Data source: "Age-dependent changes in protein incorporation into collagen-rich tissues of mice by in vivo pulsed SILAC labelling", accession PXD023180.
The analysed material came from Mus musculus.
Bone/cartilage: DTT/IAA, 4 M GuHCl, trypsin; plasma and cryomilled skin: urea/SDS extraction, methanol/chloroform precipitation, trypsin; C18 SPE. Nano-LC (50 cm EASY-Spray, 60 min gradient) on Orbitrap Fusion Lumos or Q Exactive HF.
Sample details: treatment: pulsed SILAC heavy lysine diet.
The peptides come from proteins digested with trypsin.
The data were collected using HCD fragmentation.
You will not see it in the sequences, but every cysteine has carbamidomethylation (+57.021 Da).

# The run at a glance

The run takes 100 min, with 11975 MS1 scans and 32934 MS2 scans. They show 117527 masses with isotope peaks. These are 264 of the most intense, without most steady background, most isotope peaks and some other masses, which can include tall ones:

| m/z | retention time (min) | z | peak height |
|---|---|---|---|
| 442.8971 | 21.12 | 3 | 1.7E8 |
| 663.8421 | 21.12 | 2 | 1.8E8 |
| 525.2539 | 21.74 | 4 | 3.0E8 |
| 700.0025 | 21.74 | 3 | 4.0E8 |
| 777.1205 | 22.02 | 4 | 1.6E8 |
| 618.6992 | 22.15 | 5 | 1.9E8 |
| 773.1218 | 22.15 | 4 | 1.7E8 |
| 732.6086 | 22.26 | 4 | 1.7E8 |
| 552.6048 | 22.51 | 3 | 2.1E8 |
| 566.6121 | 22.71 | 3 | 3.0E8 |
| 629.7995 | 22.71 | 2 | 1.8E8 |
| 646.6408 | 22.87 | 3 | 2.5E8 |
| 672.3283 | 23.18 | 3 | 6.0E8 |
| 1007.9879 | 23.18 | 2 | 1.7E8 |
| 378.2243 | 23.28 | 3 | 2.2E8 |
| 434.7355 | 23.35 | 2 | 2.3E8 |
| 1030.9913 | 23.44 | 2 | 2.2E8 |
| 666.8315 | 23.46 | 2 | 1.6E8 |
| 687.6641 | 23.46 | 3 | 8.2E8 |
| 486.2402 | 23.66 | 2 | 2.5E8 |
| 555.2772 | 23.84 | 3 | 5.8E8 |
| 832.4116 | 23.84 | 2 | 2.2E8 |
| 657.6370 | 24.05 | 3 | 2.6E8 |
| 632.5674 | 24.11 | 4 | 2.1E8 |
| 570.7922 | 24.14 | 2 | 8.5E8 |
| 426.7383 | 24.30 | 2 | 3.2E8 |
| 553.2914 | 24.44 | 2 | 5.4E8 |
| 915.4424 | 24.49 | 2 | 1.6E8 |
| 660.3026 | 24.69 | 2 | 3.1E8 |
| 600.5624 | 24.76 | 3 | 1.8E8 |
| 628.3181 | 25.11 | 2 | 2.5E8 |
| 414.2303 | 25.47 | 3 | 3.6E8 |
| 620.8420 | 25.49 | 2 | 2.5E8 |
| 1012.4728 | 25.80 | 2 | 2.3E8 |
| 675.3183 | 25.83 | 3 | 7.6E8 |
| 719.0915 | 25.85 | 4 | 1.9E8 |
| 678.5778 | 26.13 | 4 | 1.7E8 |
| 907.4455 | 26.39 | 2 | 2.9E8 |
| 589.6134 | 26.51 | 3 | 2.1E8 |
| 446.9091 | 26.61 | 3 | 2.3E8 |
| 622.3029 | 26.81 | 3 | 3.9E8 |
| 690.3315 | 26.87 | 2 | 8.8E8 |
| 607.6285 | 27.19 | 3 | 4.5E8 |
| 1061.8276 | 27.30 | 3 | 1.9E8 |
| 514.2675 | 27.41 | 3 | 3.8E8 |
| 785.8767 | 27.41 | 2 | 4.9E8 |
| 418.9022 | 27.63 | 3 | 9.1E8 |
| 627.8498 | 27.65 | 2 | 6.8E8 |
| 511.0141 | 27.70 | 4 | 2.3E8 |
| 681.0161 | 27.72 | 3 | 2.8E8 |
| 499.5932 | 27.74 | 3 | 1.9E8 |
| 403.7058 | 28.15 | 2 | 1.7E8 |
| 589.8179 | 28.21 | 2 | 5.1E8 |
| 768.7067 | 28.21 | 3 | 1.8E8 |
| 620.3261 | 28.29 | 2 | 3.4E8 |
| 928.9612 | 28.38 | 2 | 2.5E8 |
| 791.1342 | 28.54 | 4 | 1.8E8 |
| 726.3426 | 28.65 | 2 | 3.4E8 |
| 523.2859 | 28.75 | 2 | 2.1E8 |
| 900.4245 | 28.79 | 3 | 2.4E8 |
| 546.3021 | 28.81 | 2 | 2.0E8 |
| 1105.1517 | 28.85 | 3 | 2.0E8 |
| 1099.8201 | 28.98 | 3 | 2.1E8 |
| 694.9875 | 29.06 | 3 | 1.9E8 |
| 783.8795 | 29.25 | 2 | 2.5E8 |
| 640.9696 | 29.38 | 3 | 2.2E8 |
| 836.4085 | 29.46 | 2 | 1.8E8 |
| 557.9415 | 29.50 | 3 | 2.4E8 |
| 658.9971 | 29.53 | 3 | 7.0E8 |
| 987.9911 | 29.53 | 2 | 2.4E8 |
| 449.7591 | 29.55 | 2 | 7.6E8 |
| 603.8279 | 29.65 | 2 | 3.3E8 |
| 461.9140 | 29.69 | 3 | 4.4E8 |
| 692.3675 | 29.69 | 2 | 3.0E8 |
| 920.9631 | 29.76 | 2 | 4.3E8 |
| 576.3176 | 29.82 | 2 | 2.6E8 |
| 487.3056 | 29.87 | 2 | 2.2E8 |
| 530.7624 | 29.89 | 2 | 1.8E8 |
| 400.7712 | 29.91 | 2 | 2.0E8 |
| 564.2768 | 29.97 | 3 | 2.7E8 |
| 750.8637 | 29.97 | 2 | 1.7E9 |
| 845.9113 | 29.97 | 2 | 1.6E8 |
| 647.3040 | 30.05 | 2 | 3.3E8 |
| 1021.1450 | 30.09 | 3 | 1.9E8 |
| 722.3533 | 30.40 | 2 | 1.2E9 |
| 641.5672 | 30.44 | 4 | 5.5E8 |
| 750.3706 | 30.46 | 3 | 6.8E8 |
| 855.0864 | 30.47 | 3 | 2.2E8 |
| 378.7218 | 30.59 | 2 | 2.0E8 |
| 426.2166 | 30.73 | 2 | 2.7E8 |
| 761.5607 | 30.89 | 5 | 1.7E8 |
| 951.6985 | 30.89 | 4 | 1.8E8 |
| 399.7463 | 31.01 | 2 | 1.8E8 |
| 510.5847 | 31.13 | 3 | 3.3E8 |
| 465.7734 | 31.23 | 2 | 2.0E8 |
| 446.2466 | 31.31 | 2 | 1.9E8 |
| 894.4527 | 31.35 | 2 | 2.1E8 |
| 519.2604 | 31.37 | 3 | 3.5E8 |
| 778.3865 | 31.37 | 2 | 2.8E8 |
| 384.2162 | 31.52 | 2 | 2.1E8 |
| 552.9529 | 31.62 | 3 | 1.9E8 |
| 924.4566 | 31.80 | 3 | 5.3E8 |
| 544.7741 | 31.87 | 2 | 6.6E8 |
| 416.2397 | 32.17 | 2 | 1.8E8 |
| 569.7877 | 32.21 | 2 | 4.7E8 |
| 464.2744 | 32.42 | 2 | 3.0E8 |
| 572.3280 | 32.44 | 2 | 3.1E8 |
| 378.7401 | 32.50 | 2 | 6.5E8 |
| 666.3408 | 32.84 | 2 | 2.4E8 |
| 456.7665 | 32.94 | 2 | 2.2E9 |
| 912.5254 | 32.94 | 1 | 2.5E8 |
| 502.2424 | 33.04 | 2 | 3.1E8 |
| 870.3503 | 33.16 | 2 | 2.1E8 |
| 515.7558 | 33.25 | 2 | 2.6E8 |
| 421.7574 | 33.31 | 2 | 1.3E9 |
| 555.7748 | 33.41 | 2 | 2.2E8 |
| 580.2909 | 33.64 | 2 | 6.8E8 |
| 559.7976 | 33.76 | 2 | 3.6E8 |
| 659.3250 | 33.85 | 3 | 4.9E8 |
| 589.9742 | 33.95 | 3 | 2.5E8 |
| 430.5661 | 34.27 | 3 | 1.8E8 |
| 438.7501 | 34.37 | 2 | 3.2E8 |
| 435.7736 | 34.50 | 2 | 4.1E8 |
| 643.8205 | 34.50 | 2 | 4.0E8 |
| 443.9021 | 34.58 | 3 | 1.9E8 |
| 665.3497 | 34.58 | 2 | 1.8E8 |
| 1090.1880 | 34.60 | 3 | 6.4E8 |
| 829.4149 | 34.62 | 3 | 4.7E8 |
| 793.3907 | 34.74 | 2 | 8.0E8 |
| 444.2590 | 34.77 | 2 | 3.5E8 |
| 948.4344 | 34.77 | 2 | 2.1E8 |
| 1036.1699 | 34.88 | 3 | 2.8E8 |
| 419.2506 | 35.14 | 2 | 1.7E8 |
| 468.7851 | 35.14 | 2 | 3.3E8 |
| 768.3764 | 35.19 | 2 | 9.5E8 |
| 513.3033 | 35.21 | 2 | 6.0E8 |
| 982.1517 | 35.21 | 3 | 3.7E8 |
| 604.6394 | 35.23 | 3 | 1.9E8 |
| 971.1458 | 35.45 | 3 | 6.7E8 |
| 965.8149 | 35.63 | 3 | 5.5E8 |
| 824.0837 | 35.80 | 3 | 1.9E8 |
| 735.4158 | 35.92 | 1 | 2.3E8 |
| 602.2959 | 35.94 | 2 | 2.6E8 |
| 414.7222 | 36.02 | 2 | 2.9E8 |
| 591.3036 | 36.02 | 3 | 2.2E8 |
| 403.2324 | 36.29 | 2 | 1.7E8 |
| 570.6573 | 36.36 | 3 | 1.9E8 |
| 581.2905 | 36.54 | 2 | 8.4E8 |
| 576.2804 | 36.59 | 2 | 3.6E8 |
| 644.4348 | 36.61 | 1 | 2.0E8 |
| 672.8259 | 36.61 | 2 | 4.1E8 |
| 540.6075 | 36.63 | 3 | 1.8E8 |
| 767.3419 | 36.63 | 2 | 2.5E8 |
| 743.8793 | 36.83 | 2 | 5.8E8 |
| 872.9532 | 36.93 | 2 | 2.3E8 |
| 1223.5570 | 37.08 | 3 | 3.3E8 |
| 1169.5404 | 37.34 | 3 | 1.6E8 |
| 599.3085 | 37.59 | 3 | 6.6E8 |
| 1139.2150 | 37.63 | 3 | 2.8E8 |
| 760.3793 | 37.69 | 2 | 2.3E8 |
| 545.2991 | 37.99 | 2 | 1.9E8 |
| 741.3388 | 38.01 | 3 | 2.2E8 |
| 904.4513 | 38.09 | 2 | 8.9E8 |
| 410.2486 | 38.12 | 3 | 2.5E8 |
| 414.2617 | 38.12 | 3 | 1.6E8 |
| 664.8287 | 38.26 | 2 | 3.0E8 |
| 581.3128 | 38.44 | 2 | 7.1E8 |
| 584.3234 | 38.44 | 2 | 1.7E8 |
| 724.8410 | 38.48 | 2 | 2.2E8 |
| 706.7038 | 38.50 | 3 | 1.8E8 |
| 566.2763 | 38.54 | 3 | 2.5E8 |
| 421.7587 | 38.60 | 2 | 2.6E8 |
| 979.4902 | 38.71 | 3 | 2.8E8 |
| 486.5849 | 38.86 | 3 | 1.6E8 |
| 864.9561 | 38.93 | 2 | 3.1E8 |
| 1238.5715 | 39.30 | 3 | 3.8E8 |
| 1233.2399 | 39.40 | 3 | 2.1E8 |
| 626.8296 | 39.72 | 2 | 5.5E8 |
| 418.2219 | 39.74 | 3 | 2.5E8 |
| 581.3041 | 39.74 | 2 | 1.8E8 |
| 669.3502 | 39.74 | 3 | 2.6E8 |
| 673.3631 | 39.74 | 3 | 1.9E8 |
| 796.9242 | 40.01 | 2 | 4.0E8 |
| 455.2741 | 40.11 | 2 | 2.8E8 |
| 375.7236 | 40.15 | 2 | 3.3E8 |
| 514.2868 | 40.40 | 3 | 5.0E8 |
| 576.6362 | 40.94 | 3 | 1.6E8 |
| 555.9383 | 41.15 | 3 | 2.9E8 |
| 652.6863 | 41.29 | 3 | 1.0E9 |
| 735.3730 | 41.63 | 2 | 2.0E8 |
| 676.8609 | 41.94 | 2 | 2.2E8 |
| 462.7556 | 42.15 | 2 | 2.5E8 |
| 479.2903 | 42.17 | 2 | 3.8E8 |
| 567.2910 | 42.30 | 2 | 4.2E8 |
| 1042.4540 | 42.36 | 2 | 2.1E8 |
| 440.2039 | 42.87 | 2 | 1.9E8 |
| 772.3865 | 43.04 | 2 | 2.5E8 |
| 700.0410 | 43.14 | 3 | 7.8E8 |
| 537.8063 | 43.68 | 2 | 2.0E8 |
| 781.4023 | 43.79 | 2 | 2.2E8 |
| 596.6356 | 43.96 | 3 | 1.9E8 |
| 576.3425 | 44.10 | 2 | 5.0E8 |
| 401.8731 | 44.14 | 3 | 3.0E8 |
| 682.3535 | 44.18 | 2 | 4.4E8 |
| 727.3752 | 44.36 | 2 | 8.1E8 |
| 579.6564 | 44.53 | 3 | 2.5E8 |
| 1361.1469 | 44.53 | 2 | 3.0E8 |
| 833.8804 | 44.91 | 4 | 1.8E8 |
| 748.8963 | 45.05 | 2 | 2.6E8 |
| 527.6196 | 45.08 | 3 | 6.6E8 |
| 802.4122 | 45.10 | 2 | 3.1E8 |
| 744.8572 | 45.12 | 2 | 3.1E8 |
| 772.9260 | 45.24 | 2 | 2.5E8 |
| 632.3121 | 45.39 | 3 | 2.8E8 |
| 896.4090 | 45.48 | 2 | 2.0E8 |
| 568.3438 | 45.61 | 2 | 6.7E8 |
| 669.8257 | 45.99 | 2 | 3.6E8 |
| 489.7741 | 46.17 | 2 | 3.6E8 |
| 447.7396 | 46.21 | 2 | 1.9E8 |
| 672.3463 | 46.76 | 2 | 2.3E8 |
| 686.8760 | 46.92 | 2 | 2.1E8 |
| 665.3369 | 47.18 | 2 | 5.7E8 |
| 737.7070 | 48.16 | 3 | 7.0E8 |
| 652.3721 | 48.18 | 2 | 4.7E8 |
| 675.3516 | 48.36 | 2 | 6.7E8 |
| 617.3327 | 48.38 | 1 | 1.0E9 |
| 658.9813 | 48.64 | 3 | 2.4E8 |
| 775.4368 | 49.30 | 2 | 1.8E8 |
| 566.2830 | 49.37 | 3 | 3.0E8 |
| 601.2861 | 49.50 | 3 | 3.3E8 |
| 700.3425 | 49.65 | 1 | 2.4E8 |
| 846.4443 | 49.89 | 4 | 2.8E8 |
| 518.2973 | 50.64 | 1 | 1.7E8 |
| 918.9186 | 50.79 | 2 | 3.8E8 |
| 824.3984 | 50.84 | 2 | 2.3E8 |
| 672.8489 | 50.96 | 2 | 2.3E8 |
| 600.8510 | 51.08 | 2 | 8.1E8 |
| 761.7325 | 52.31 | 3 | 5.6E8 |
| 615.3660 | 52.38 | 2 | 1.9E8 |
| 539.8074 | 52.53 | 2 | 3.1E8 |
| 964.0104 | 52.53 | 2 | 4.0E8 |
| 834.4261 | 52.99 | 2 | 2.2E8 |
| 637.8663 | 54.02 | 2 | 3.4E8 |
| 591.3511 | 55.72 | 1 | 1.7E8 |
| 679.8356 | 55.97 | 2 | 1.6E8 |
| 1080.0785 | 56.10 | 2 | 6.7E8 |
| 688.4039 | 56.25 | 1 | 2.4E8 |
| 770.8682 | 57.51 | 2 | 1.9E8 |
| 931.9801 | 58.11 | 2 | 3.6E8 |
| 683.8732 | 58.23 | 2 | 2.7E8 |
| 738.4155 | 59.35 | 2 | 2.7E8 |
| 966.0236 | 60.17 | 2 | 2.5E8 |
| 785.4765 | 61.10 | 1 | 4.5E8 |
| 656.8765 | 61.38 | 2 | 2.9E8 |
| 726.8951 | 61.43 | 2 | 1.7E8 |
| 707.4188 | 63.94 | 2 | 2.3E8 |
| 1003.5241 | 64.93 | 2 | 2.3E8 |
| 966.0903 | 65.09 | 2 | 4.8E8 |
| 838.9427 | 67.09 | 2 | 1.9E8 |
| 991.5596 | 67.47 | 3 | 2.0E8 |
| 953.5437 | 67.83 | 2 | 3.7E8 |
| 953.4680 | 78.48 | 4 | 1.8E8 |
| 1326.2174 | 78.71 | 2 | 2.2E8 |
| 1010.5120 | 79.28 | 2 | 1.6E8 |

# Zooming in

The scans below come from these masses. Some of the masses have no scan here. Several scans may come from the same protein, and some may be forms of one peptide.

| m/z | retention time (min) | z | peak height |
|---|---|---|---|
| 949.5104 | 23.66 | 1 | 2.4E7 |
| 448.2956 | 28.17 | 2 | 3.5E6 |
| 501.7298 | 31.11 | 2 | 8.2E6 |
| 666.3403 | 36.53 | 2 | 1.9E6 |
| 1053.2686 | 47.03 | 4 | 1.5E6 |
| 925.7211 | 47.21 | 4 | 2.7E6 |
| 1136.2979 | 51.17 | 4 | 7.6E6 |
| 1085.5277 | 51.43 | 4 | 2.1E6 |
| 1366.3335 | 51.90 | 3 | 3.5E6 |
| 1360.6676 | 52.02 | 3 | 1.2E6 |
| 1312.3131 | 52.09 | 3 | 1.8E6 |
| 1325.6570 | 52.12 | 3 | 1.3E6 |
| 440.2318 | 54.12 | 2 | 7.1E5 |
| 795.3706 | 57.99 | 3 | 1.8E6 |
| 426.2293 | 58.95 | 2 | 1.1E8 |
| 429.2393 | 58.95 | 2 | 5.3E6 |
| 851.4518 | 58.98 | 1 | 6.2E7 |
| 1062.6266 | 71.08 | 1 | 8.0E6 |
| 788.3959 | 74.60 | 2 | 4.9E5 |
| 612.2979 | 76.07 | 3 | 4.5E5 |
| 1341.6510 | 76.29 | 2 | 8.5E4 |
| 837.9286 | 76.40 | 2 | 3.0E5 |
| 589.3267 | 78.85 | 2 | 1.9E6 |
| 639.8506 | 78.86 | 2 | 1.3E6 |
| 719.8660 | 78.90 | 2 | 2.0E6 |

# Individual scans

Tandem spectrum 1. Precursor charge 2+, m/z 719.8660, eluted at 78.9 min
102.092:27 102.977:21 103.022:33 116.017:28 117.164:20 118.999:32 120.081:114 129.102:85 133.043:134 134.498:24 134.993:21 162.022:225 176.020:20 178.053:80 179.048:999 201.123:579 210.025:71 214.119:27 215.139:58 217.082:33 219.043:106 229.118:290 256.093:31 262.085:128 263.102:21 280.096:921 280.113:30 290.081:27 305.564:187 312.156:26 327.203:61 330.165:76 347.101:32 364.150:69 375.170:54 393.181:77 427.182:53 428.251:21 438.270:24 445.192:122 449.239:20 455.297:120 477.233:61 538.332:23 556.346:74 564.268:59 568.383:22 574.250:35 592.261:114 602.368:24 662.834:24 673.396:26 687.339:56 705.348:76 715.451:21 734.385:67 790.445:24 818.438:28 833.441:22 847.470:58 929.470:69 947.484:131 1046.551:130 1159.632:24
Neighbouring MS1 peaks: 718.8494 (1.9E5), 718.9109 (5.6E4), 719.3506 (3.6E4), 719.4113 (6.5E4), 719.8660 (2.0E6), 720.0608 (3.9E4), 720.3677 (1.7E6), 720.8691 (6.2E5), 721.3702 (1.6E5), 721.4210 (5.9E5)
Candidate peptides:
1) DLTDFLKNVLTC (0.99)
Marked peaks: 179.048 = y1, 280.096 = y2, 393.181 = y3, 734.385 = y6, 847.470 = y7, 229.118 = b2, 330.165 = b3, 445.192 = b4, 592.261 = b5, 705.348 = b6, 833.441 = b7, 947.484 = b8, 1046.551 = b9, 1159.632 = b10, 262.085 = y2-H2O, 375.170 = y3-H2O, 312.156 = b3-H2O, 427.182 = b4-H2O, 574.250 = b5-H2O, 687.339 = b6-H2O, 929.470 = b8-H2O, 201.123 = a2, 564.268 = a5, 214.119 = NV internal, 215.139 = LT internal, 217.082 = TD internal, 263.102 = DF internal, 327.203 = NVL internal, 364.150 = TDF internal, 428.251 = NVLT internal, 455.297 = LKNV internal, 477.233 = LTDF internal, 120.081 = F immonium, 133.043 = C(cam) immonium

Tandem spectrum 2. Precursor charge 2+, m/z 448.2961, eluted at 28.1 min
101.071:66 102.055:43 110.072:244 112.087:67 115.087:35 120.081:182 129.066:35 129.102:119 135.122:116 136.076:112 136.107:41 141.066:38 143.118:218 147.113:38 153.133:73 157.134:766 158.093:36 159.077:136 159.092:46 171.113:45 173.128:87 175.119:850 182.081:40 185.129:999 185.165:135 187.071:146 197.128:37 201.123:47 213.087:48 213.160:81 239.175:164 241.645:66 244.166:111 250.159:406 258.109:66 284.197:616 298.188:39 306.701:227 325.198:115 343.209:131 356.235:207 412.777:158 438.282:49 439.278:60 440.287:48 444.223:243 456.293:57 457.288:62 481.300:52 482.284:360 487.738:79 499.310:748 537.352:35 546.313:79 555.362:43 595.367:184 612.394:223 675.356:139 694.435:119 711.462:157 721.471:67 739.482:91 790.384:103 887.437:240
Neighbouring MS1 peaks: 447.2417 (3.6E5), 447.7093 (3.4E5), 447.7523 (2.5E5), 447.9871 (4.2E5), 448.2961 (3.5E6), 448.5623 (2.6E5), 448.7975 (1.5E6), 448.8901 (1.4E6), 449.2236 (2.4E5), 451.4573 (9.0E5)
Candidate peptides:
1) ALVLPARR (0.99)
Marked peaks: 175.119 = y1, 499.310 = y4, 250.159 = y4^2, 612.394 = y5, 306.701 = y5^2, 711.462 = y6, 356.235 = y6^2, 412.777 = y7^2, 185.129 = b2, 284.197 = b3, 721.471 = b7, 158.093 = y1-NH3, 481.300 = y4-H2O, 482.284 = y4-NH3, 241.645 = y4-NH3^2, 595.367 = y5-NH3, 298.188 = y5-NH3^2, 694.435 = y6-NH3, 157.134 = a2, 185.165 = LV-CO internal, 213.160 = LV internal, 325.198 = PAR internal, 438.282 = LPAR internal, 112.087 = R-NH3 immonium

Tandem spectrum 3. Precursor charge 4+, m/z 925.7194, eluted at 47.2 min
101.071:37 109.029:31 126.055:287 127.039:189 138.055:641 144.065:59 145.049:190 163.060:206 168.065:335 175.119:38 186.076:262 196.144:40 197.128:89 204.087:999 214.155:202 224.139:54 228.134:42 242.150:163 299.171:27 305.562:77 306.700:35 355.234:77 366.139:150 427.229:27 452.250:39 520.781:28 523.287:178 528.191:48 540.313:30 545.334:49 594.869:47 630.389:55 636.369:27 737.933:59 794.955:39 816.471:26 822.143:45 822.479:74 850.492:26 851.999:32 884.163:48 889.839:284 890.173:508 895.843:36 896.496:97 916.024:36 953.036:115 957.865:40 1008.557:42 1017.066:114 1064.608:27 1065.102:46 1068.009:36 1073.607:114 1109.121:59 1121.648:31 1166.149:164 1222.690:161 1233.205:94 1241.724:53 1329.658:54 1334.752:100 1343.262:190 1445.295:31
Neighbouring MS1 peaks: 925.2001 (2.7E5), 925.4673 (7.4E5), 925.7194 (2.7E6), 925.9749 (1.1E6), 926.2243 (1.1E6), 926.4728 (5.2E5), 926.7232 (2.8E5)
Candidate peptides:
1) QLINALQINNTAVGHALVLPARR, glycosylated (about 1216 Da of glycan, composition uncertain), taking the precursor as the M+1 isotope peak (0.90)
Marked peaks: 175.119 = y1, 306.700 = y5^2, 545.334 = y10^2, 594.869 = y11^2, 630.389 = y12^2, 737.933 = y14^2, 794.955 = y15^2, 1064.608 = y20^2, 242.150 = b2, 355.234 = b3, 540.313 = b5, 224.139 = b2-H2O, 452.250 = b4-NH3, 523.287 = b5-NH3, 636.369 = b6-NH3, 101.071 = a1, 214.155 = a2, 138.055 = HexNAc fragment oxonium, 144.065 = HexNAc fragment oxonium, 168.065 = HexNAc-2H2O oxonium, 186.076 = HexNAc-H2O oxonium, 204.087 = HexNAc oxonium, 366.139 = HexHexNAc oxonium, 528.191 = Hex2HexNAc oxonium, 895.843 = Y1^3, 1241.724 = Y0^2, 1343.262 = Y1^2, 228.134 = IN internal, 299.171 = INA internal, 427.229 = NALQ internal, 1065.102 = y20^2 M+1

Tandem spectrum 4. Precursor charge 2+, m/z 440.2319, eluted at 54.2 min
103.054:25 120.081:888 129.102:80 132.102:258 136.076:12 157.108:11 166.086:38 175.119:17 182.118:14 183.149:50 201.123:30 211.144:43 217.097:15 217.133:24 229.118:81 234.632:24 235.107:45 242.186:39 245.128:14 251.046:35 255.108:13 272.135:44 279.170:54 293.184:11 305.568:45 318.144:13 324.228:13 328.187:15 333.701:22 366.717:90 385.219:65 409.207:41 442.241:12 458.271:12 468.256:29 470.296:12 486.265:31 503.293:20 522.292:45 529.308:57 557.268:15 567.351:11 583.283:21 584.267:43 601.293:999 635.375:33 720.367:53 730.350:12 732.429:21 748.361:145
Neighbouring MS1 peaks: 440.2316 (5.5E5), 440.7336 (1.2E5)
Candidate peptides:
1) RDLTDFL (0.98)
Marked peaks: 132.102 = y1, 279.170 = y2, 272.135 = b2, 385.219 = b3, 486.265 = b4, 601.293 = b5, 748.361 = b6, 255.108 = b2-NH3, 468.256 = b4-H2O, 234.632 = b4-H2O^2, 583.283 = b5-H2O, 584.267 = b5-NH3, 730.350 = b6-H2O, 458.271 = a4, 720.367 = a6, 201.123 = DL-CO internal, 229.118 = DL internal, 120.081 = F immonium

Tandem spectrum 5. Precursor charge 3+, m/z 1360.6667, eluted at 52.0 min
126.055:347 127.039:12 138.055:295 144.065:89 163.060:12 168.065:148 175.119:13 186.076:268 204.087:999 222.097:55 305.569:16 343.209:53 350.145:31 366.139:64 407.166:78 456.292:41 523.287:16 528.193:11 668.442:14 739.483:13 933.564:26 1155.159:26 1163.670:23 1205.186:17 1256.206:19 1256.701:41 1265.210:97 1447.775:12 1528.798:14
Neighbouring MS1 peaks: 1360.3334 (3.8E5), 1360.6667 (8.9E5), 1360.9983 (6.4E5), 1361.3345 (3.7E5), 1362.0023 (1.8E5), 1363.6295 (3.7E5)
Candidate peptides:
1) QLINALQINNTAVGHALVLPAR carrying about 1753 Da of N-glycan of unsettled composition, taking the precursor as the M+1 isotope peak (0.90)
Marked peaks: 175.119 = y1, 343.209 = y3, 456.292 = y4, 668.442 = y6, 739.483 = y7, 933.564 = y9, 523.287 = b5-NH3, 138.055 = HexNAc fragment oxonium, 144.065 = HexNAc fragment oxonium, 168.065 = HexNAc-2H2O oxonium, 186.076 = HexNAc-H2O oxonium, 204.087 = HexNAc oxonium, 366.139 = HexHexNAc oxonium, 528.193 = Hex2HexNAc oxonium, 1163.670 = Y0^2, 1265.210 = Y1^2, 1447.775 = Y3^2, 1528.798 = Y4^2

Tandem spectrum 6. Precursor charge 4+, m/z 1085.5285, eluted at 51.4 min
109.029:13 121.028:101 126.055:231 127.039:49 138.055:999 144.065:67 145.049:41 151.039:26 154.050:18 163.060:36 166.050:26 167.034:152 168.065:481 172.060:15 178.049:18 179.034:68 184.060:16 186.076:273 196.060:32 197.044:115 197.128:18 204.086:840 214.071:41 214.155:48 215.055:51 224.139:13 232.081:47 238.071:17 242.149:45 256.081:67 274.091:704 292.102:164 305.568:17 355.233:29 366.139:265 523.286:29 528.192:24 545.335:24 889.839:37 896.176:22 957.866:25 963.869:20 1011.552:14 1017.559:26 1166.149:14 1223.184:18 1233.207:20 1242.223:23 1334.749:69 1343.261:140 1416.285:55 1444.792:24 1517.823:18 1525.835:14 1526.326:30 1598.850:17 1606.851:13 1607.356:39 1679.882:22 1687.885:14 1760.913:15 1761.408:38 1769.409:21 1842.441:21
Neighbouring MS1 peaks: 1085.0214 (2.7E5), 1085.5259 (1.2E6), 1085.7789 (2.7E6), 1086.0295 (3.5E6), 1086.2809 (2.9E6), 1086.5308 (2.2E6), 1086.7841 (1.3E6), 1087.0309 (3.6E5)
Candidate peptides: not identified

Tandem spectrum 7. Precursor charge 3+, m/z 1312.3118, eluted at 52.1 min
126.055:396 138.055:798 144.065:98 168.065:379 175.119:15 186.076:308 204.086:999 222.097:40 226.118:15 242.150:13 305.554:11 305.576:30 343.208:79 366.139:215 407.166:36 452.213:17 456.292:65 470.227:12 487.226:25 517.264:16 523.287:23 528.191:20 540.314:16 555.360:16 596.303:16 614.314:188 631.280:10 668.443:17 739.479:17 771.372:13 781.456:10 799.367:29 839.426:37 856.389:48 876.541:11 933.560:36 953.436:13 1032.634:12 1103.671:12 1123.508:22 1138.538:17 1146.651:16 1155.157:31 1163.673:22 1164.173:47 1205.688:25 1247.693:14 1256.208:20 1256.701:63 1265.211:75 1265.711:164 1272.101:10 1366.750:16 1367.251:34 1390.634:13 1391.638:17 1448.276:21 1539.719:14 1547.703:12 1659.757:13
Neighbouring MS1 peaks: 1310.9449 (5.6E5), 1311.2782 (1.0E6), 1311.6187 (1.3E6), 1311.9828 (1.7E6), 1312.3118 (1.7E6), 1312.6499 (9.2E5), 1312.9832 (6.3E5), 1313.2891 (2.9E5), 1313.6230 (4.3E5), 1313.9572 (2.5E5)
Candidate peptides:
1) QLINALQINNTAVGHALVLPAR carrying about 1607 Da of N-glycan of unsettled composition, taking the precursor as the M+2 isotope peak (0.90)
Marked peaks: 175.119 = y1, 343.208 = y3, 456.292 = y4, 555.360 = y5, 668.443 = y6, 739.479 = y7, 876.541 = y8, 933.560 = y9, 1032.634 = y10, 1103.671 = y11, 242.150 = b2, 540.314 = b5, 781.456 = b7, 523.287 = b5-NH3, 138.055 = HexNAc fragment oxonium, 144.065 = HexNAc fragment oxonium, 168.065 = HexNAc-2H2O oxonium, 186.076 = HexNAc-H2O oxonium, 204.086 = HexNAc oxonium, 366.139 = HexHexNAc oxonium, 528.191 = Hex2HexNAc oxonium, 1163.673 = Y0^2, 1265.211 = Y1^2, 1366.750 = Y2^2, 1164.173 = Y0^2 M+1, 1265.711 = Y1^2 M+1, 1367.251 = Y2^2 M+1

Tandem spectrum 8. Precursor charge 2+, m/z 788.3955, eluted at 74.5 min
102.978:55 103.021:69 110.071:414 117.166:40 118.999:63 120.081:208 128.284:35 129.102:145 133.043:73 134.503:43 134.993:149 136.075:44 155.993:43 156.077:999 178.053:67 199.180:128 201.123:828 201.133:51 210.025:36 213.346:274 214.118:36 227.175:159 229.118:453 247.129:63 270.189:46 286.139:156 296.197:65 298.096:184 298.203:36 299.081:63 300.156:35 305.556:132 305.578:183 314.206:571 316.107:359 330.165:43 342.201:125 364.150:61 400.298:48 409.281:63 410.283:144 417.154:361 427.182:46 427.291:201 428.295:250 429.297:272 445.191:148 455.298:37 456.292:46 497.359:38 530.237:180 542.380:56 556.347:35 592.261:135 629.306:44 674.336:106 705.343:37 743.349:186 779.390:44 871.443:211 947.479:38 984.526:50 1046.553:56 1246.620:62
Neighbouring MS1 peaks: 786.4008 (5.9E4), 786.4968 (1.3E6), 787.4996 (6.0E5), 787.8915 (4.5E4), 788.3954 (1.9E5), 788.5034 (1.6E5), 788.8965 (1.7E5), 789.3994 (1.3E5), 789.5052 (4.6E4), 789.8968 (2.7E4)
Against scan 1, the neutral mass is about 137.06 Da heavier. Recurring here: that scan's b2, b3, b4, b5, b6, b8 and b9. Moved by the same mass: scan 1's y1 to 316.107 (y2 here), y2 to 417.154 (y3 here), y3 to 530.237 (y4 here), y6 to 871.443 (y7 here), y7 to 984.526 (y8 here).
Candidate peptides:
1) DLTDFLKNVLTCH (0.99)
Marked peaks: 156.077 = y1, 316.107 = y2, 417.154 = y3, 530.237 = y4, 629.306 = y5, 743.349 = y6, 871.443 = y7, 984.526 = y8, 1246.620 = y10, 674.336 = y11^2, 229.118 = b2, 330.165 = b3, 445.191 = b4, 592.261 = b5, 705.343 = b6, 947.479 = b8, 1046.553 = b9, 298.096 = y2-H2O, 427.182 = b4-H2O, 201.123 = a2, 779.390 = prec-H2O^2, 214.118 = NV internal, 296.197 = VLT-H2O internal, 314.206 = VLT internal, 364.150 = TDF internal, 455.298 = LKNV internal, 110.071 = H immonium, 120.081 = F immonium, 133.043 = C(cam) immonium

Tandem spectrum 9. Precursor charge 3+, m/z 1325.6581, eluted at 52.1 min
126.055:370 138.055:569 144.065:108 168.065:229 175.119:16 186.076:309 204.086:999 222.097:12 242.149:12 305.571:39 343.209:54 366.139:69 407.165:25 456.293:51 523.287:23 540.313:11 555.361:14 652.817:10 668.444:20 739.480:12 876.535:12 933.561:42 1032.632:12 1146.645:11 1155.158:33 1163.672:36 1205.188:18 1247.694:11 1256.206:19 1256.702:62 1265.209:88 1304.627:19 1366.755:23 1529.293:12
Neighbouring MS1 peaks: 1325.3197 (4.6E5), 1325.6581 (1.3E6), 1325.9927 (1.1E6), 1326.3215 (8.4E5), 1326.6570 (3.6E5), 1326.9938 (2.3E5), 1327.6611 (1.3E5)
Candidate peptides:
1) QLINALQINNTAVGHALVLPAR with an N-glycan of about 1648 Da, composition not settled, taking the precursor as the M+1 isotope peak (0.90)
Marked peaks: 175.119 = y1, 343.209 = y3, 456.293 = y4, 555.361 = y5, 668.444 = y6, 739.480 = y7, 876.535 = y8, 933.561 = y9, 1032.632 = y10, 242.149 = b2, 540.313 = b5, 523.287 = b5-NH3, 138.055 = HexNAc fragment oxonium, 144.065 = HexNAc fragment oxonium, 168.065 = HexNAc-2H2O oxonium, 186.076 = HexNAc-H2O oxonium, 204.086 = HexNAc oxonium, 366.139 = HexHexNAc oxonium, 1163.672 = Y0^2, 1265.209 = Y1^2, 1366.755 = Y2^2

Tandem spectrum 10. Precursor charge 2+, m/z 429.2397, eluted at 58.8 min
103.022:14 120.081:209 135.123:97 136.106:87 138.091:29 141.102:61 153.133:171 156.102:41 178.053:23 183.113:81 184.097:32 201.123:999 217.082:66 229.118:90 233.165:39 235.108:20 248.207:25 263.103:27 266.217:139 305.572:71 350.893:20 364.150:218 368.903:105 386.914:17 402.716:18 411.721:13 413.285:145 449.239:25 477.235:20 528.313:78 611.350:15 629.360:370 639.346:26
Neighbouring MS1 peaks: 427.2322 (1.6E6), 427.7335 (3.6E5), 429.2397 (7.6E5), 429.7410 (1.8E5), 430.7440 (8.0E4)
Compared with scan 1, the neutral mass is about 581.25 Da lighter. Recurring here: that scan's b2. Moved by the same mass: scan 1's y6 to 153.133 (y1 here), y7 to 266.217 (y2 here).
Candidate peptides:
1) DLTDFLK(+6) (0.99)
Marked peaks: 153.133 = y1, 266.217 = y2, 413.285 = y3, 528.313 = y4, 629.360 = y5, 229.118 = b2, 135.123 = y1-H2O, 136.106 = y1-NH3, 248.207 = y2-H2O, 611.350 = y5-H2O, 201.123 = a2, 217.082 = TD internal, 235.108 = DF-CO internal, 263.103 = DF internal, 364.150 = TDF internal, 477.235 = LTDF internal, 120.081 = F immonium

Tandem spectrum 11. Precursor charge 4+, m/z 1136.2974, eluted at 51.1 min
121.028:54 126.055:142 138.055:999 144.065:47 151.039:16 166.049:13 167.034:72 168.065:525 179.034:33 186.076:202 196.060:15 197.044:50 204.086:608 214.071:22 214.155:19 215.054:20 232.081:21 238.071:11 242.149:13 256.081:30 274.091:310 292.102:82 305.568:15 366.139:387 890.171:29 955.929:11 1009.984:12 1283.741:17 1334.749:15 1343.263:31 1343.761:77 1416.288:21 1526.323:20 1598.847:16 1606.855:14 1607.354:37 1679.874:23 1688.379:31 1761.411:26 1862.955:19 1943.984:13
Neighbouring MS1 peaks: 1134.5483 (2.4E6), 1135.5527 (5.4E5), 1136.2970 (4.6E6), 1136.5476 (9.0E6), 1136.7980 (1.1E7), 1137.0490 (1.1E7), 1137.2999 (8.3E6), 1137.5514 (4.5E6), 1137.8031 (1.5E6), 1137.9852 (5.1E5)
Candidate peptides: unassigned

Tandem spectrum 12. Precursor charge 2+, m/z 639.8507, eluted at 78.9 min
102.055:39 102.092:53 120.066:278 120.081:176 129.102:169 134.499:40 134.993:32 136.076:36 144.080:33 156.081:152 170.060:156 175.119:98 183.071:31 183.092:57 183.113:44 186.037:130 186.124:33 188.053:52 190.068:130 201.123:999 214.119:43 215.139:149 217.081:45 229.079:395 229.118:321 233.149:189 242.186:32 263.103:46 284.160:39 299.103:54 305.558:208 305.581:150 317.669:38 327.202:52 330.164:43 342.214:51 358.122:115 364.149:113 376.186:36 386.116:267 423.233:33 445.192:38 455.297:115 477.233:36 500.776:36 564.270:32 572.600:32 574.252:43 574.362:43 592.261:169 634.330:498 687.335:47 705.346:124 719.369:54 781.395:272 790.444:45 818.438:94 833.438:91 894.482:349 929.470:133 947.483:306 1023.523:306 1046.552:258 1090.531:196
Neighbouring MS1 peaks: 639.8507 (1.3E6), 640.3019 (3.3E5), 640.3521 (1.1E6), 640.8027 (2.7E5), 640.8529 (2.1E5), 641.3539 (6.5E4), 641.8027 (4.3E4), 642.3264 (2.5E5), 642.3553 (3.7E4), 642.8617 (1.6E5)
Compared with scan 1, this peptide measures about 160.03 Da lighter. Shared peaks include that scan's b2, b3, b4, b5, b6, b7, b8 and b9. Shifted by that mass: that scan's y2 to 120.066 (y1 here), y3 to 233.149 (y2 here), y6 to 574.362 (y5 here).
Candidate peptides:
1) DLTDFLKNVLT (0.99)
Marked peaks: 120.066 = y1, 233.149 = y2, 574.362 = y5, 229.118 = b2, 330.164 = b3, 445.192 = b4, 592.261 = b5, 705.346 = b6, 833.438 = b7, 947.483 = b8, 1046.552 = b9, 102.055 = y1-H2O, 215.139 = y2-H2O, 574.252 = b5-H2O, 687.335 = b6-H2O, 929.470 = b8-H2O, 201.123 = a2, 564.270 = a5, 186.124 = NV-CO internal, 214.119 = NV internal, 217.081 = TD internal, 242.186 = LK internal, 263.103 = DF internal, 327.202 = NVL internal, 342.214 = KNV internal, 364.149 = TDF internal, 376.186 = DFL internal, 455.297 = LKNV internal, 477.233 = LTDF internal, 120.081 = F immonium

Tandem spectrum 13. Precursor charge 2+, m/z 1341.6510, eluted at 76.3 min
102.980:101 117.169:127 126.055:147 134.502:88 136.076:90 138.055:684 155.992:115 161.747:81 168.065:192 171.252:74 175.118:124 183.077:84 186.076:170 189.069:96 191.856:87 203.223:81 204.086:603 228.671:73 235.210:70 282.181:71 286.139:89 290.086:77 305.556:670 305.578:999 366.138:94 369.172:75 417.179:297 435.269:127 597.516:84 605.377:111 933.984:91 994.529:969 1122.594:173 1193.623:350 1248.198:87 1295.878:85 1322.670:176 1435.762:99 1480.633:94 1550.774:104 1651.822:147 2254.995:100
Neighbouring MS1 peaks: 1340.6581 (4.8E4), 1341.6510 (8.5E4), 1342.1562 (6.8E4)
Candidate peptides:
1) GMLDIGDESLTDLEAQPYEAVFLR (0.99)
Marked peaks: 175.118 = y1, 435.269 = y3, 605.377 = y5, 994.529 = y8, 1122.594 = y9, 1193.623 = y10, 1322.670 = y11, 1435.762 = y12, 1550.774 = y13, 1651.822 = y14, 189.069 = b2, 417.179 = b4, 286.139 = DIG internal, 136.076 = Y immonium

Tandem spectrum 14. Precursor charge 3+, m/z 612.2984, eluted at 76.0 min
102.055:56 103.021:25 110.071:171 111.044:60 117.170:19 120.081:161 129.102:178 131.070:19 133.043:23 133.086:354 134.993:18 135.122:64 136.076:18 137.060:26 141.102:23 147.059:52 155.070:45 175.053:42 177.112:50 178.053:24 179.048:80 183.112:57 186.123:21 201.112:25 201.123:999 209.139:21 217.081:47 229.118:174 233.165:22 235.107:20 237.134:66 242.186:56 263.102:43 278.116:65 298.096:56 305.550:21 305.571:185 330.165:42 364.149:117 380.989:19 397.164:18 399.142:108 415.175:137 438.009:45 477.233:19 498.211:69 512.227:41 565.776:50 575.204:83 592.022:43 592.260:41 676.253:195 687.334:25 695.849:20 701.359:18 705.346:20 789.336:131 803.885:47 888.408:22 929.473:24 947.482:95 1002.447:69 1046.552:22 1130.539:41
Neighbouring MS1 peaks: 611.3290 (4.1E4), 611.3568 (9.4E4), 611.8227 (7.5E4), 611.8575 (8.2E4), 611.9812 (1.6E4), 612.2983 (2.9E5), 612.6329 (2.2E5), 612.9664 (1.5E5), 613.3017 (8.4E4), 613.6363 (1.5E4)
Compared with scan 8, the neutral mass is about 259.10 Da heavier. The peaks in common include that scan's b2, b3, b5, b6, b8 and b9. Shifted by that mass: scan 8's y1 to 415.175 (y3 here), y2 to 575.204 (y4 here), y3 to 676.253 (y5 here), y4 to 789.336 (y6 here), y5 to 888.408 (y7 here).
Candidate peptides:
1) DLTDFLKNVLTCHVC (0.99)
Marked peaks: 179.048 = y1, 278.116 = y2, 415.175 = y3, 575.204 = y4, 676.253 = y5, 789.336 = y6, 888.408 = y7, 1002.447 = y8, 1130.539 = y9, 565.776 = y9^2, 695.849 = y11^2, 803.885 = y13^2, 229.118 = b2, 330.165 = b3, 592.260 = b5, 705.346 = b6, 947.482 = b8, 1046.552 = b9, 397.164 = y3-H2O, 687.334 = b6-H2O, 929.473 = b8-H2O, 201.123 = a2, 209.139 = HV-CO internal, 217.081 = TD internal, 235.107 = DF-CO internal, 237.134 = HV internal, 242.186 = LK internal, 263.102 = DF internal, 298.096 = CH internal, 364.149 = TDF internal, 399.142 = TCH internal, 477.233 = LTDF internal, 498.211 = TCHV internal, 512.227 = LTCH internal, 110.071 = H immonium, 120.081 = F immonium, 133.043 = C(cam) immonium

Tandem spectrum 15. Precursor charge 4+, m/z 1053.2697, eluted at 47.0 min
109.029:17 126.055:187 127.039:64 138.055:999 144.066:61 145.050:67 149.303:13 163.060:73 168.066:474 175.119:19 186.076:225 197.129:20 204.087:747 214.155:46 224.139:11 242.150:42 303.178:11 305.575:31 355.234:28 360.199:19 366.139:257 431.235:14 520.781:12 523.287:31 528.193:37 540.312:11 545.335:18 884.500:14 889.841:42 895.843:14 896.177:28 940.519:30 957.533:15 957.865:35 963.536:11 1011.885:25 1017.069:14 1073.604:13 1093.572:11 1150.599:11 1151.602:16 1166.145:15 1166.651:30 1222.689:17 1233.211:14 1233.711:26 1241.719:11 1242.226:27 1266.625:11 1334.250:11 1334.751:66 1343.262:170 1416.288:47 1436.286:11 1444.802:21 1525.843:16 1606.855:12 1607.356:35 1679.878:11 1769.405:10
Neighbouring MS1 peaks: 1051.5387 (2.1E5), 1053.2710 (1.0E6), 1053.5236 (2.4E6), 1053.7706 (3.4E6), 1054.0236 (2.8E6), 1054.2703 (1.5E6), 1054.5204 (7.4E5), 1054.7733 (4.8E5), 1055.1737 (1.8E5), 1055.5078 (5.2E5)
Candidate peptides:
1) QLINALQIN(HexNAc3Hex6Fuc1)NTAVGHALVLPARR (0.90)
Marked peaks: 175.119 = y1, 545.335 = y10^2, 242.150 = b2, 355.234 = b3, 540.312 = b5, 224.139 = b2-H2O, 523.287 = b5-NH3, 214.155 = a2, 138.055 = HexNAc fragment oxonium, 144.066 = HexNAc fragment oxonium, 168.066 = HexNAc-2H2O oxonium, 186.076 = HexNAc-H2O oxonium, 204.087 = HexNAc oxonium, 366.139 = HexHexNAc oxonium, 528.193 = Hex2HexNAc oxonium, 895.843 = Y1^3, 1241.719 = Y0^2, 1343.262 = Y1^2, 1416.288 = Y1+Fuc^2, 1444.802 = Y2^2, 1606.855 = Y4^2, 896.177 = Y1^3 M+1, 1242.226 = Y0^2 M+1, 1607.356 = Y4^2 M+1

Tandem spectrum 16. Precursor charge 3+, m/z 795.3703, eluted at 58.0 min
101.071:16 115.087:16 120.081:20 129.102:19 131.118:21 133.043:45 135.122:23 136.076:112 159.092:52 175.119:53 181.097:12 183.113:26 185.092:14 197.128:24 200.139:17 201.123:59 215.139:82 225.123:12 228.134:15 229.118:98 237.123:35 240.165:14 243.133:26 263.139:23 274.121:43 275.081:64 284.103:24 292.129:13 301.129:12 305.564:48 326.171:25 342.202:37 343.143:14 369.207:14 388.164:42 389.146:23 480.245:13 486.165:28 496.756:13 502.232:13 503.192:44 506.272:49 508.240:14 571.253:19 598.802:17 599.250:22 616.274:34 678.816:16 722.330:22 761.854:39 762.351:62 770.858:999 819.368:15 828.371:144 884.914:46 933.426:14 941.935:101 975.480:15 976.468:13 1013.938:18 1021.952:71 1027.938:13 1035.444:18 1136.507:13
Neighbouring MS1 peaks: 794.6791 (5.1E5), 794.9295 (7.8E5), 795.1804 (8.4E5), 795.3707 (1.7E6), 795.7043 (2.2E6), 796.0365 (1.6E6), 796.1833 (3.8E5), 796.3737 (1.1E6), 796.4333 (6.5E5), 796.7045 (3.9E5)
Candidate peptides:
1) LDICNIDPSCGFGSWRPSFR (0.99)
Marked peaks: 175.119 = y1, 506.272 = y4, 496.756 = y8^2, 598.802 = y10^2, 678.816 = y11^2, 722.330 = y12^2, 770.858 = y13^2, 828.371 = y14^2, 884.914 = y15^2, 941.935 = y16^2, 1021.952 = y17^2, 229.118 = b2, 342.202 = b3, 502.232 = b4, 616.274 = b5, 975.480 = y8-NH3, 761.854 = y13-H2O^2, 762.351 = y13-NH3^2, 819.368 = y14-H2O^2, 933.426 = y16-NH3^2, 599.250 = b5-NH3, 201.123 = a2, 185.092 = PS internal, 200.139 = NI-CO internal, 228.134 = NI internal, 274.121 = IC internal, 275.081 = CN internal, 292.129 = FGS internal, 326.171 = IDP internal, 388.164 = ICN internal, 389.146 = DIC internal, 503.192 = DICN internal, 120.081 = F immonium, 133.043 = C(cam) immonium, 159.092 = W immonium

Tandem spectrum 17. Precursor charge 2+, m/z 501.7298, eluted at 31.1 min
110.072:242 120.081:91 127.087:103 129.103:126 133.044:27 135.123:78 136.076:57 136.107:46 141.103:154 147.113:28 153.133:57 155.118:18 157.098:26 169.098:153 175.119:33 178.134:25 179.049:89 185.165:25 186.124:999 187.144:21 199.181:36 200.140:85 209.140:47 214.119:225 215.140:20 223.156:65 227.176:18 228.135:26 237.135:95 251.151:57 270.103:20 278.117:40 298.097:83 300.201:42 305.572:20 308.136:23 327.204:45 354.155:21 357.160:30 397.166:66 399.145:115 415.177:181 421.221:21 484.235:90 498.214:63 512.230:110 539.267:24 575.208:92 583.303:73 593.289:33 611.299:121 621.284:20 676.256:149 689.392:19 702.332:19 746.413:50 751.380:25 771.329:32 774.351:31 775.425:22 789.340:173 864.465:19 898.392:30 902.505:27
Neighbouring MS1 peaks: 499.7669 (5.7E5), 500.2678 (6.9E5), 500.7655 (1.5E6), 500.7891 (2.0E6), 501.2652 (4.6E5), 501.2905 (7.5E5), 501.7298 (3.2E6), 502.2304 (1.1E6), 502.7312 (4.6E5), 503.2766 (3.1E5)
Against scan 14, this peptide measures about 832.43 Da lighter. Recurring here: that scan's y1, y2, y3, y4, y5 and y6. Shifted by that mass: scan 14's b9 to 214.119 (b2 here).
Candidate peptides:
1) NVLTCHVC (0.99)
Marked peaks: 179.049 = y1, 278.117 = y2, 415.177 = y3, 575.208 = y4, 676.256 = y5, 789.340 = y6, 214.119 = b2, 327.204 = b3, 397.166 = y3-H2O, 771.329 = y6-H2O, 186.124 = a2, 187.144 = LT-CO internal, 209.140 = HV-CO internal, 215.140 = LT internal, 237.135 = HV internal, 270.103 = CH-CO internal, 298.097 = CH internal, 399.145 = TCH internal, 498.214 = TCHV internal, 512.230 = LTCH internal, 110.072 = H immonium, 133.044 = C(cam) immonium

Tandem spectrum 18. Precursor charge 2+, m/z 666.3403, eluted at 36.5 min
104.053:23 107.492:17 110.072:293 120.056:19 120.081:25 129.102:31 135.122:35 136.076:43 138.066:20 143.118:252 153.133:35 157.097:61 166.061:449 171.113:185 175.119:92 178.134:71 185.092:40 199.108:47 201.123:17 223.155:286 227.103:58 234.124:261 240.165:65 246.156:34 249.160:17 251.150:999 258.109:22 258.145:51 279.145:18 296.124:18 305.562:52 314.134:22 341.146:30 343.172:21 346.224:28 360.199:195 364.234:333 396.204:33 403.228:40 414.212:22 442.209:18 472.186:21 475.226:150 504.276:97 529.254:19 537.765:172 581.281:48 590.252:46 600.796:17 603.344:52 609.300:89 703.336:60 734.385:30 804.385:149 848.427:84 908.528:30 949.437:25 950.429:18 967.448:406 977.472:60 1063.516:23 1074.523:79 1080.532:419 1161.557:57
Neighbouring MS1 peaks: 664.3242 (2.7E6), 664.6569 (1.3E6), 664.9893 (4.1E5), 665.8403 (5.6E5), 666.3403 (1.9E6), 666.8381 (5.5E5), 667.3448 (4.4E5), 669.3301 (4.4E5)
Candidate peptides:
1) AVSPENMVTYSK(+6) (0.90)
Marked peaks: 153.133 = y1, 240.165 = y2, 403.228 = y3, 504.276 = y4, 603.344 = y5, 734.385 = y6, 848.427 = y7, 977.472 = y8, 1074.523 = y9, 537.765 = y9^2, 1161.557 = y10, 581.281 = y10^2, 171.113 = b2, 258.145 = b3, 135.122 = y1-H2O, 529.254 = y9-NH3^2, 143.118 = a2, 296.124 = SPE-H2O internal, 314.134 = SPE internal, 341.146 = PEN internal, 472.186 = PENM internal, 104.053 = M immonium, 136.076 = Y immonium

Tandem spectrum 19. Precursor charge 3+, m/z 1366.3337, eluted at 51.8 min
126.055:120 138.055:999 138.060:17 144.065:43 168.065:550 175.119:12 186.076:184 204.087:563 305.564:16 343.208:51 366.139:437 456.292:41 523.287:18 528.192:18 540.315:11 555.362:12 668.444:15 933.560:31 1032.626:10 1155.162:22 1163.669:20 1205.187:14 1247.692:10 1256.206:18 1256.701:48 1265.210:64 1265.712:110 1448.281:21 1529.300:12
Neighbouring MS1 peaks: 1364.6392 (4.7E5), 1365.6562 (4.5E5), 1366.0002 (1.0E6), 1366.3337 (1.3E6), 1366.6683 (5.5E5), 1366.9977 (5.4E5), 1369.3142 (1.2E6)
Candidate peptides:
1) QLINALQINNTAVGHALVLPAR carrying about 1769 Da of N-glycan of unsettled composition, taking the precursor as the M+2 isotope peak (0.90)
Marked peaks: 175.119 = y1, 343.208 = y3, 456.292 = y4, 555.362 = y5, 668.444 = y6, 933.560 = y9, 1032.626 = y10, 540.315 = b5, 523.287 = b5-NH3, 138.055 = HexNAc fragment oxonium, 144.065 = HexNAc fragment oxonium, 168.065 = HexNAc-2H2O oxonium, 186.076 = HexNAc-H2O oxonium, 204.087 = HexNAc oxonium, 366.139 = HexHexNAc oxonium, 528.192 = Hex2HexNAc oxonium, 1163.669 = Y0^2, 1265.210 = Y1^2, 1265.712 = Y1^2 M+1

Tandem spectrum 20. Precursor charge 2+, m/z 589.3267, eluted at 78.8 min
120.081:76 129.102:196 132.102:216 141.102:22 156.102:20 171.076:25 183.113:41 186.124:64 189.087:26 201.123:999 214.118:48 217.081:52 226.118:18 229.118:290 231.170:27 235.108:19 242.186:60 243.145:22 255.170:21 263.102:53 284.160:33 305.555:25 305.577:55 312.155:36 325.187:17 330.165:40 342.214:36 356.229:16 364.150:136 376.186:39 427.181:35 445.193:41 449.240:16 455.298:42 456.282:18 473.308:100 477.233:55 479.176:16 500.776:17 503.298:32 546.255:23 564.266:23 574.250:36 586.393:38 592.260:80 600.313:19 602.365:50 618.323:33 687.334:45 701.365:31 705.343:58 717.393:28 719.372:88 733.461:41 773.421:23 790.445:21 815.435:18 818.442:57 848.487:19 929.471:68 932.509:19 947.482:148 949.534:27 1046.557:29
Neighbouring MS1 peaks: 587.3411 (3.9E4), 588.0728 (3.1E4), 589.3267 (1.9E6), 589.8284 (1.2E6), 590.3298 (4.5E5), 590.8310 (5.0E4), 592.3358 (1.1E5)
Relative to scan 12, the neutral mass is about 101.05 Da lighter. Shared peaks include that scan's b2, b3, b4, b5, b6, b8 and b9. Moved by the same mass: scan 12's y2 to 132.102 (y1 here), y5 to 473.308 (y4 here).
Candidate peptides:
1) DLTDFLKNVL (0.99)
Marked peaks: 132.102 = y1, 231.170 = y2, 473.308 = y4, 586.393 = y5, 733.461 = y6, 848.487 = y7, 949.534 = y8, 229.118 = b2, 330.165 = b3, 445.193 = b4, 592.260 = b5, 705.343 = b6, 947.482 = b8, 1046.557 = b9, 455.298 = y4-H2O, 456.282 = y4-NH3, 932.509 = y8-NH3, 312.155 = b3-H2O, 427.181 = b4-H2O, 574.250 = b5-H2O, 687.334 = b6-H2O, 815.435 = b7-H2O, 929.471 = b8-H2O, 201.123 = a2, 564.266 = a5, 186.124 = NV-CO internal, 189.087 = TD-CO internal, 214.118 = NV internal, 217.081 = TD internal, 235.108 = DF-CO internal, 242.186 = LK internal, 243.145 = KN internal, 263.102 = DF internal, 342.214 = KNV internal, 356.229 = LKN internal, 364.150 = TDF internal, 376.186 = DFL internal, 477.233 = LTDF internal, 503.298 = FLKN internal, 120.081 = F immonium

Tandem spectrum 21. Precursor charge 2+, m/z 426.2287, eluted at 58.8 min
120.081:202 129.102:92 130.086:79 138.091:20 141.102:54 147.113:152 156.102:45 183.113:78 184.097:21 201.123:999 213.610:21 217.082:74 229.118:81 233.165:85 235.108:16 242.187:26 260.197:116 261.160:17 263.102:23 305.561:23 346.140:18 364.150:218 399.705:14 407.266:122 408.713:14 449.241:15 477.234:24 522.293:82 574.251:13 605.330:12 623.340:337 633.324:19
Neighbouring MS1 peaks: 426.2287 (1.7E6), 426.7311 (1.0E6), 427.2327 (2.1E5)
Against scan 10, this peptide measures about 6.02 Da lighter. Shared peaks include scan 10's b2. Shifted by that mass: scan 10's y1 to 147.113, y2 to 260.197, y3 to 407.266, y4 to 522.293, y5 to 623.340.
Candidate peptides:
1) DLTDFLK (0.99)
Marked peaks: 147.113 = y1, 260.197 = y2, 407.266 = y3, 522.293 = y4, 623.340 = y5, 229.118 = b2, 129.102 = y1-H2O, 130.086 = y1-NH3, 242.187 = y2-H2O, 605.330 = y5-H2O, 574.251 = b5-H2O, 201.123 = a2, 217.082 = TD internal, 233.165 = FL-CO internal, 235.108 = DF-CO internal, 261.160 = FL internal, 263.102 = DF internal, 346.140 = TDF-H2O internal, 364.150 = TDF internal, 477.234 = LTDF internal, 120.081 = F immonium

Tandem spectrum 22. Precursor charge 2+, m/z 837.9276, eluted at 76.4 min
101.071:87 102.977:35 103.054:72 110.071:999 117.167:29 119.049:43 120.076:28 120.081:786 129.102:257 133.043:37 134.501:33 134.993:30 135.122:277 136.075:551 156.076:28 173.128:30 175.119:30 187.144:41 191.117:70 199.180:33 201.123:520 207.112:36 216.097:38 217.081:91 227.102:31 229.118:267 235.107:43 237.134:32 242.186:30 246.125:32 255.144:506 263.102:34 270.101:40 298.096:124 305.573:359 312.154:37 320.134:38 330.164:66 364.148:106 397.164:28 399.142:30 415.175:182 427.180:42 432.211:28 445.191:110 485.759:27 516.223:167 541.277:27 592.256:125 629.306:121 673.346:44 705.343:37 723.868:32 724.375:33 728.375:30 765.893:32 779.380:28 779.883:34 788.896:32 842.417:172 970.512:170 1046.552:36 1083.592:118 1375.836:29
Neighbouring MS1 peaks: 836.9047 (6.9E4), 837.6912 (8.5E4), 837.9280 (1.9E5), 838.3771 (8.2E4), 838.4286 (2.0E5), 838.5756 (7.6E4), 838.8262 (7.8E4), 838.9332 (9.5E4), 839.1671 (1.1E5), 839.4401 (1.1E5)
Compared with scan 8, this peptide measures about 99.06 Da heavier. Shared peaks include that scan's b2, b3, b4, b5, b6 and b9. Shifted by that mass: scan 8's y1 to 255.144 (y2 here), y2 to 415.175 (y3 here), y3 to 516.223 (y4 here), y4 to 629.306 (y5 here), y5 to 728.375 (y6 here).
Candidate peptides:
1) DLTDFLKNVLTCHV (0.99)
Marked peaks: 255.144 = y2, 415.175 = y3, 516.223 = y4, 629.306 = y5, 728.375 = y6, 842.417 = y7, 970.512 = y8, 485.759 = y8^2, 1083.592 = y9, 673.346 = y11^2, 723.868 = y12^2, 229.118 = b2, 330.164 = b3, 445.191 = b4, 592.256 = b5, 705.343 = b6, 1046.552 = b9, 779.380 = b13^2, 237.134 = y2-H2O, 397.164 = y3-H2O, 312.154 = b3-H2O, 427.180 = b4-H2O, 201.123 = a2, 217.081 = TD internal, 235.107 = DF-CO internal, 242.186 = LK internal, 263.102 = DF internal, 270.101 = CH-CO internal, 298.096 = CH internal, 364.148 = TDF internal, 399.142 = TCH internal, 110.071 = H immonium, 120.081 = F immonium, 133.043 = C(cam) immonium, 724.375 = y12^2 M+1, 779.883 = b13^2 M+1

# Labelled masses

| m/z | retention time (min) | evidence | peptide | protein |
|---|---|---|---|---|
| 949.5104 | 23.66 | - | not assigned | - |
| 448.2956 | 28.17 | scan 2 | ALVLPARR | Col6a3 |
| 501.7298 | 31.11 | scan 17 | NVLTCHVC | Col6a3 |
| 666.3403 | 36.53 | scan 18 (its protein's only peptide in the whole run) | AVSPENMVTYSK(+6) | Cd200 (rests on one peptide) |
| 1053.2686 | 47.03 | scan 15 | QLINALQIN(HexNAc3Hex6Fuc1)NTAVGHALVLPARR | Col6a3 |
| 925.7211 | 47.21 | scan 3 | QLINALQINNTAVGHALVLPARR carrying about 1216 Da of N-glycan of unsettled composition, taking the precursor as the M+1 isotope peak | Col6a3 |
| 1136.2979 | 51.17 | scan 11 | not assigned | - |
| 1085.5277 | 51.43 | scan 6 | not assigned | - |
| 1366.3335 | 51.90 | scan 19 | QLINALQINNTAVGHALVLPAR, glycosylated (about 1769 Da of glycan, composition uncertain), taking the precursor as the M+2 isotope peak | Col6a3 |
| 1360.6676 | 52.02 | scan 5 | QLINALQINNTAVGHALVLPAR, glycosylated (about 1753 Da of glycan, composition uncertain), taking the precursor as the M+1 isotope peak | Col6a3 |
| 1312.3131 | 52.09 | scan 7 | QLINALQINNTAVGHALVLPAR, glycosylated (about 1607 Da of glycan, composition uncertain), taking the precursor as the M+2 isotope peak | Col6a3 |
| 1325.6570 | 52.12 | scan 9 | QLINALQINNTAVGHALVLPAR with an N-glycan of about 1648 Da, composition not settled, taking the precursor as the M+1 isotope peak | Col6a3 |
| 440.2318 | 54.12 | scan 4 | RDLTDFL | Col6a3 |
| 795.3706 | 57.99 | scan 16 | LDICNIDPSCGFGSWRPSFR | Col6a3 |
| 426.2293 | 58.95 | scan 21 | DLTDFLK | Col6a3 |
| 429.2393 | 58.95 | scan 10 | DLTDFLK(+6) | Col6a3 |
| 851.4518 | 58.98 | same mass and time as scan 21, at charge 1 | DLTDFLK | Col6a3 |
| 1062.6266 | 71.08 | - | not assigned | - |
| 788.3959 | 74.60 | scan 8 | DLTDFLKNVLTCH | Col6a3 |
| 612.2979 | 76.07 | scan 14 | DLTDFLKNVLTCHVC | Col6a3 |
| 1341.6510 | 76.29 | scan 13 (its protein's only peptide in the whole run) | GMLDIGDESLTDLEAQPYEAVFLR | P3h4 (rests on one peptide) |
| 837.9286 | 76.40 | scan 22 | DLTDFLKNVLTCHV | Col6a3 |
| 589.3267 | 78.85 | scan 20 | DLTDFLKNVL | Col6a3 |
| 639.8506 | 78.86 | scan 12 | DLTDFLKNVLT | Col6a3 |
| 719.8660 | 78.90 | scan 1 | DLTDFLKNVLTC | Col6a3 |

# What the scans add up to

- Scans 1, 2, 3, 4, 5, 7, 8, 9, 10, 12, 14, 15, 16, 17, 19, 20, 21 and 22: 13 peptides of Collagen alpha-3(VI) chain (Col6a3, E9PWQ3). These scans cover residues 2547-2604 of its 3284 residues.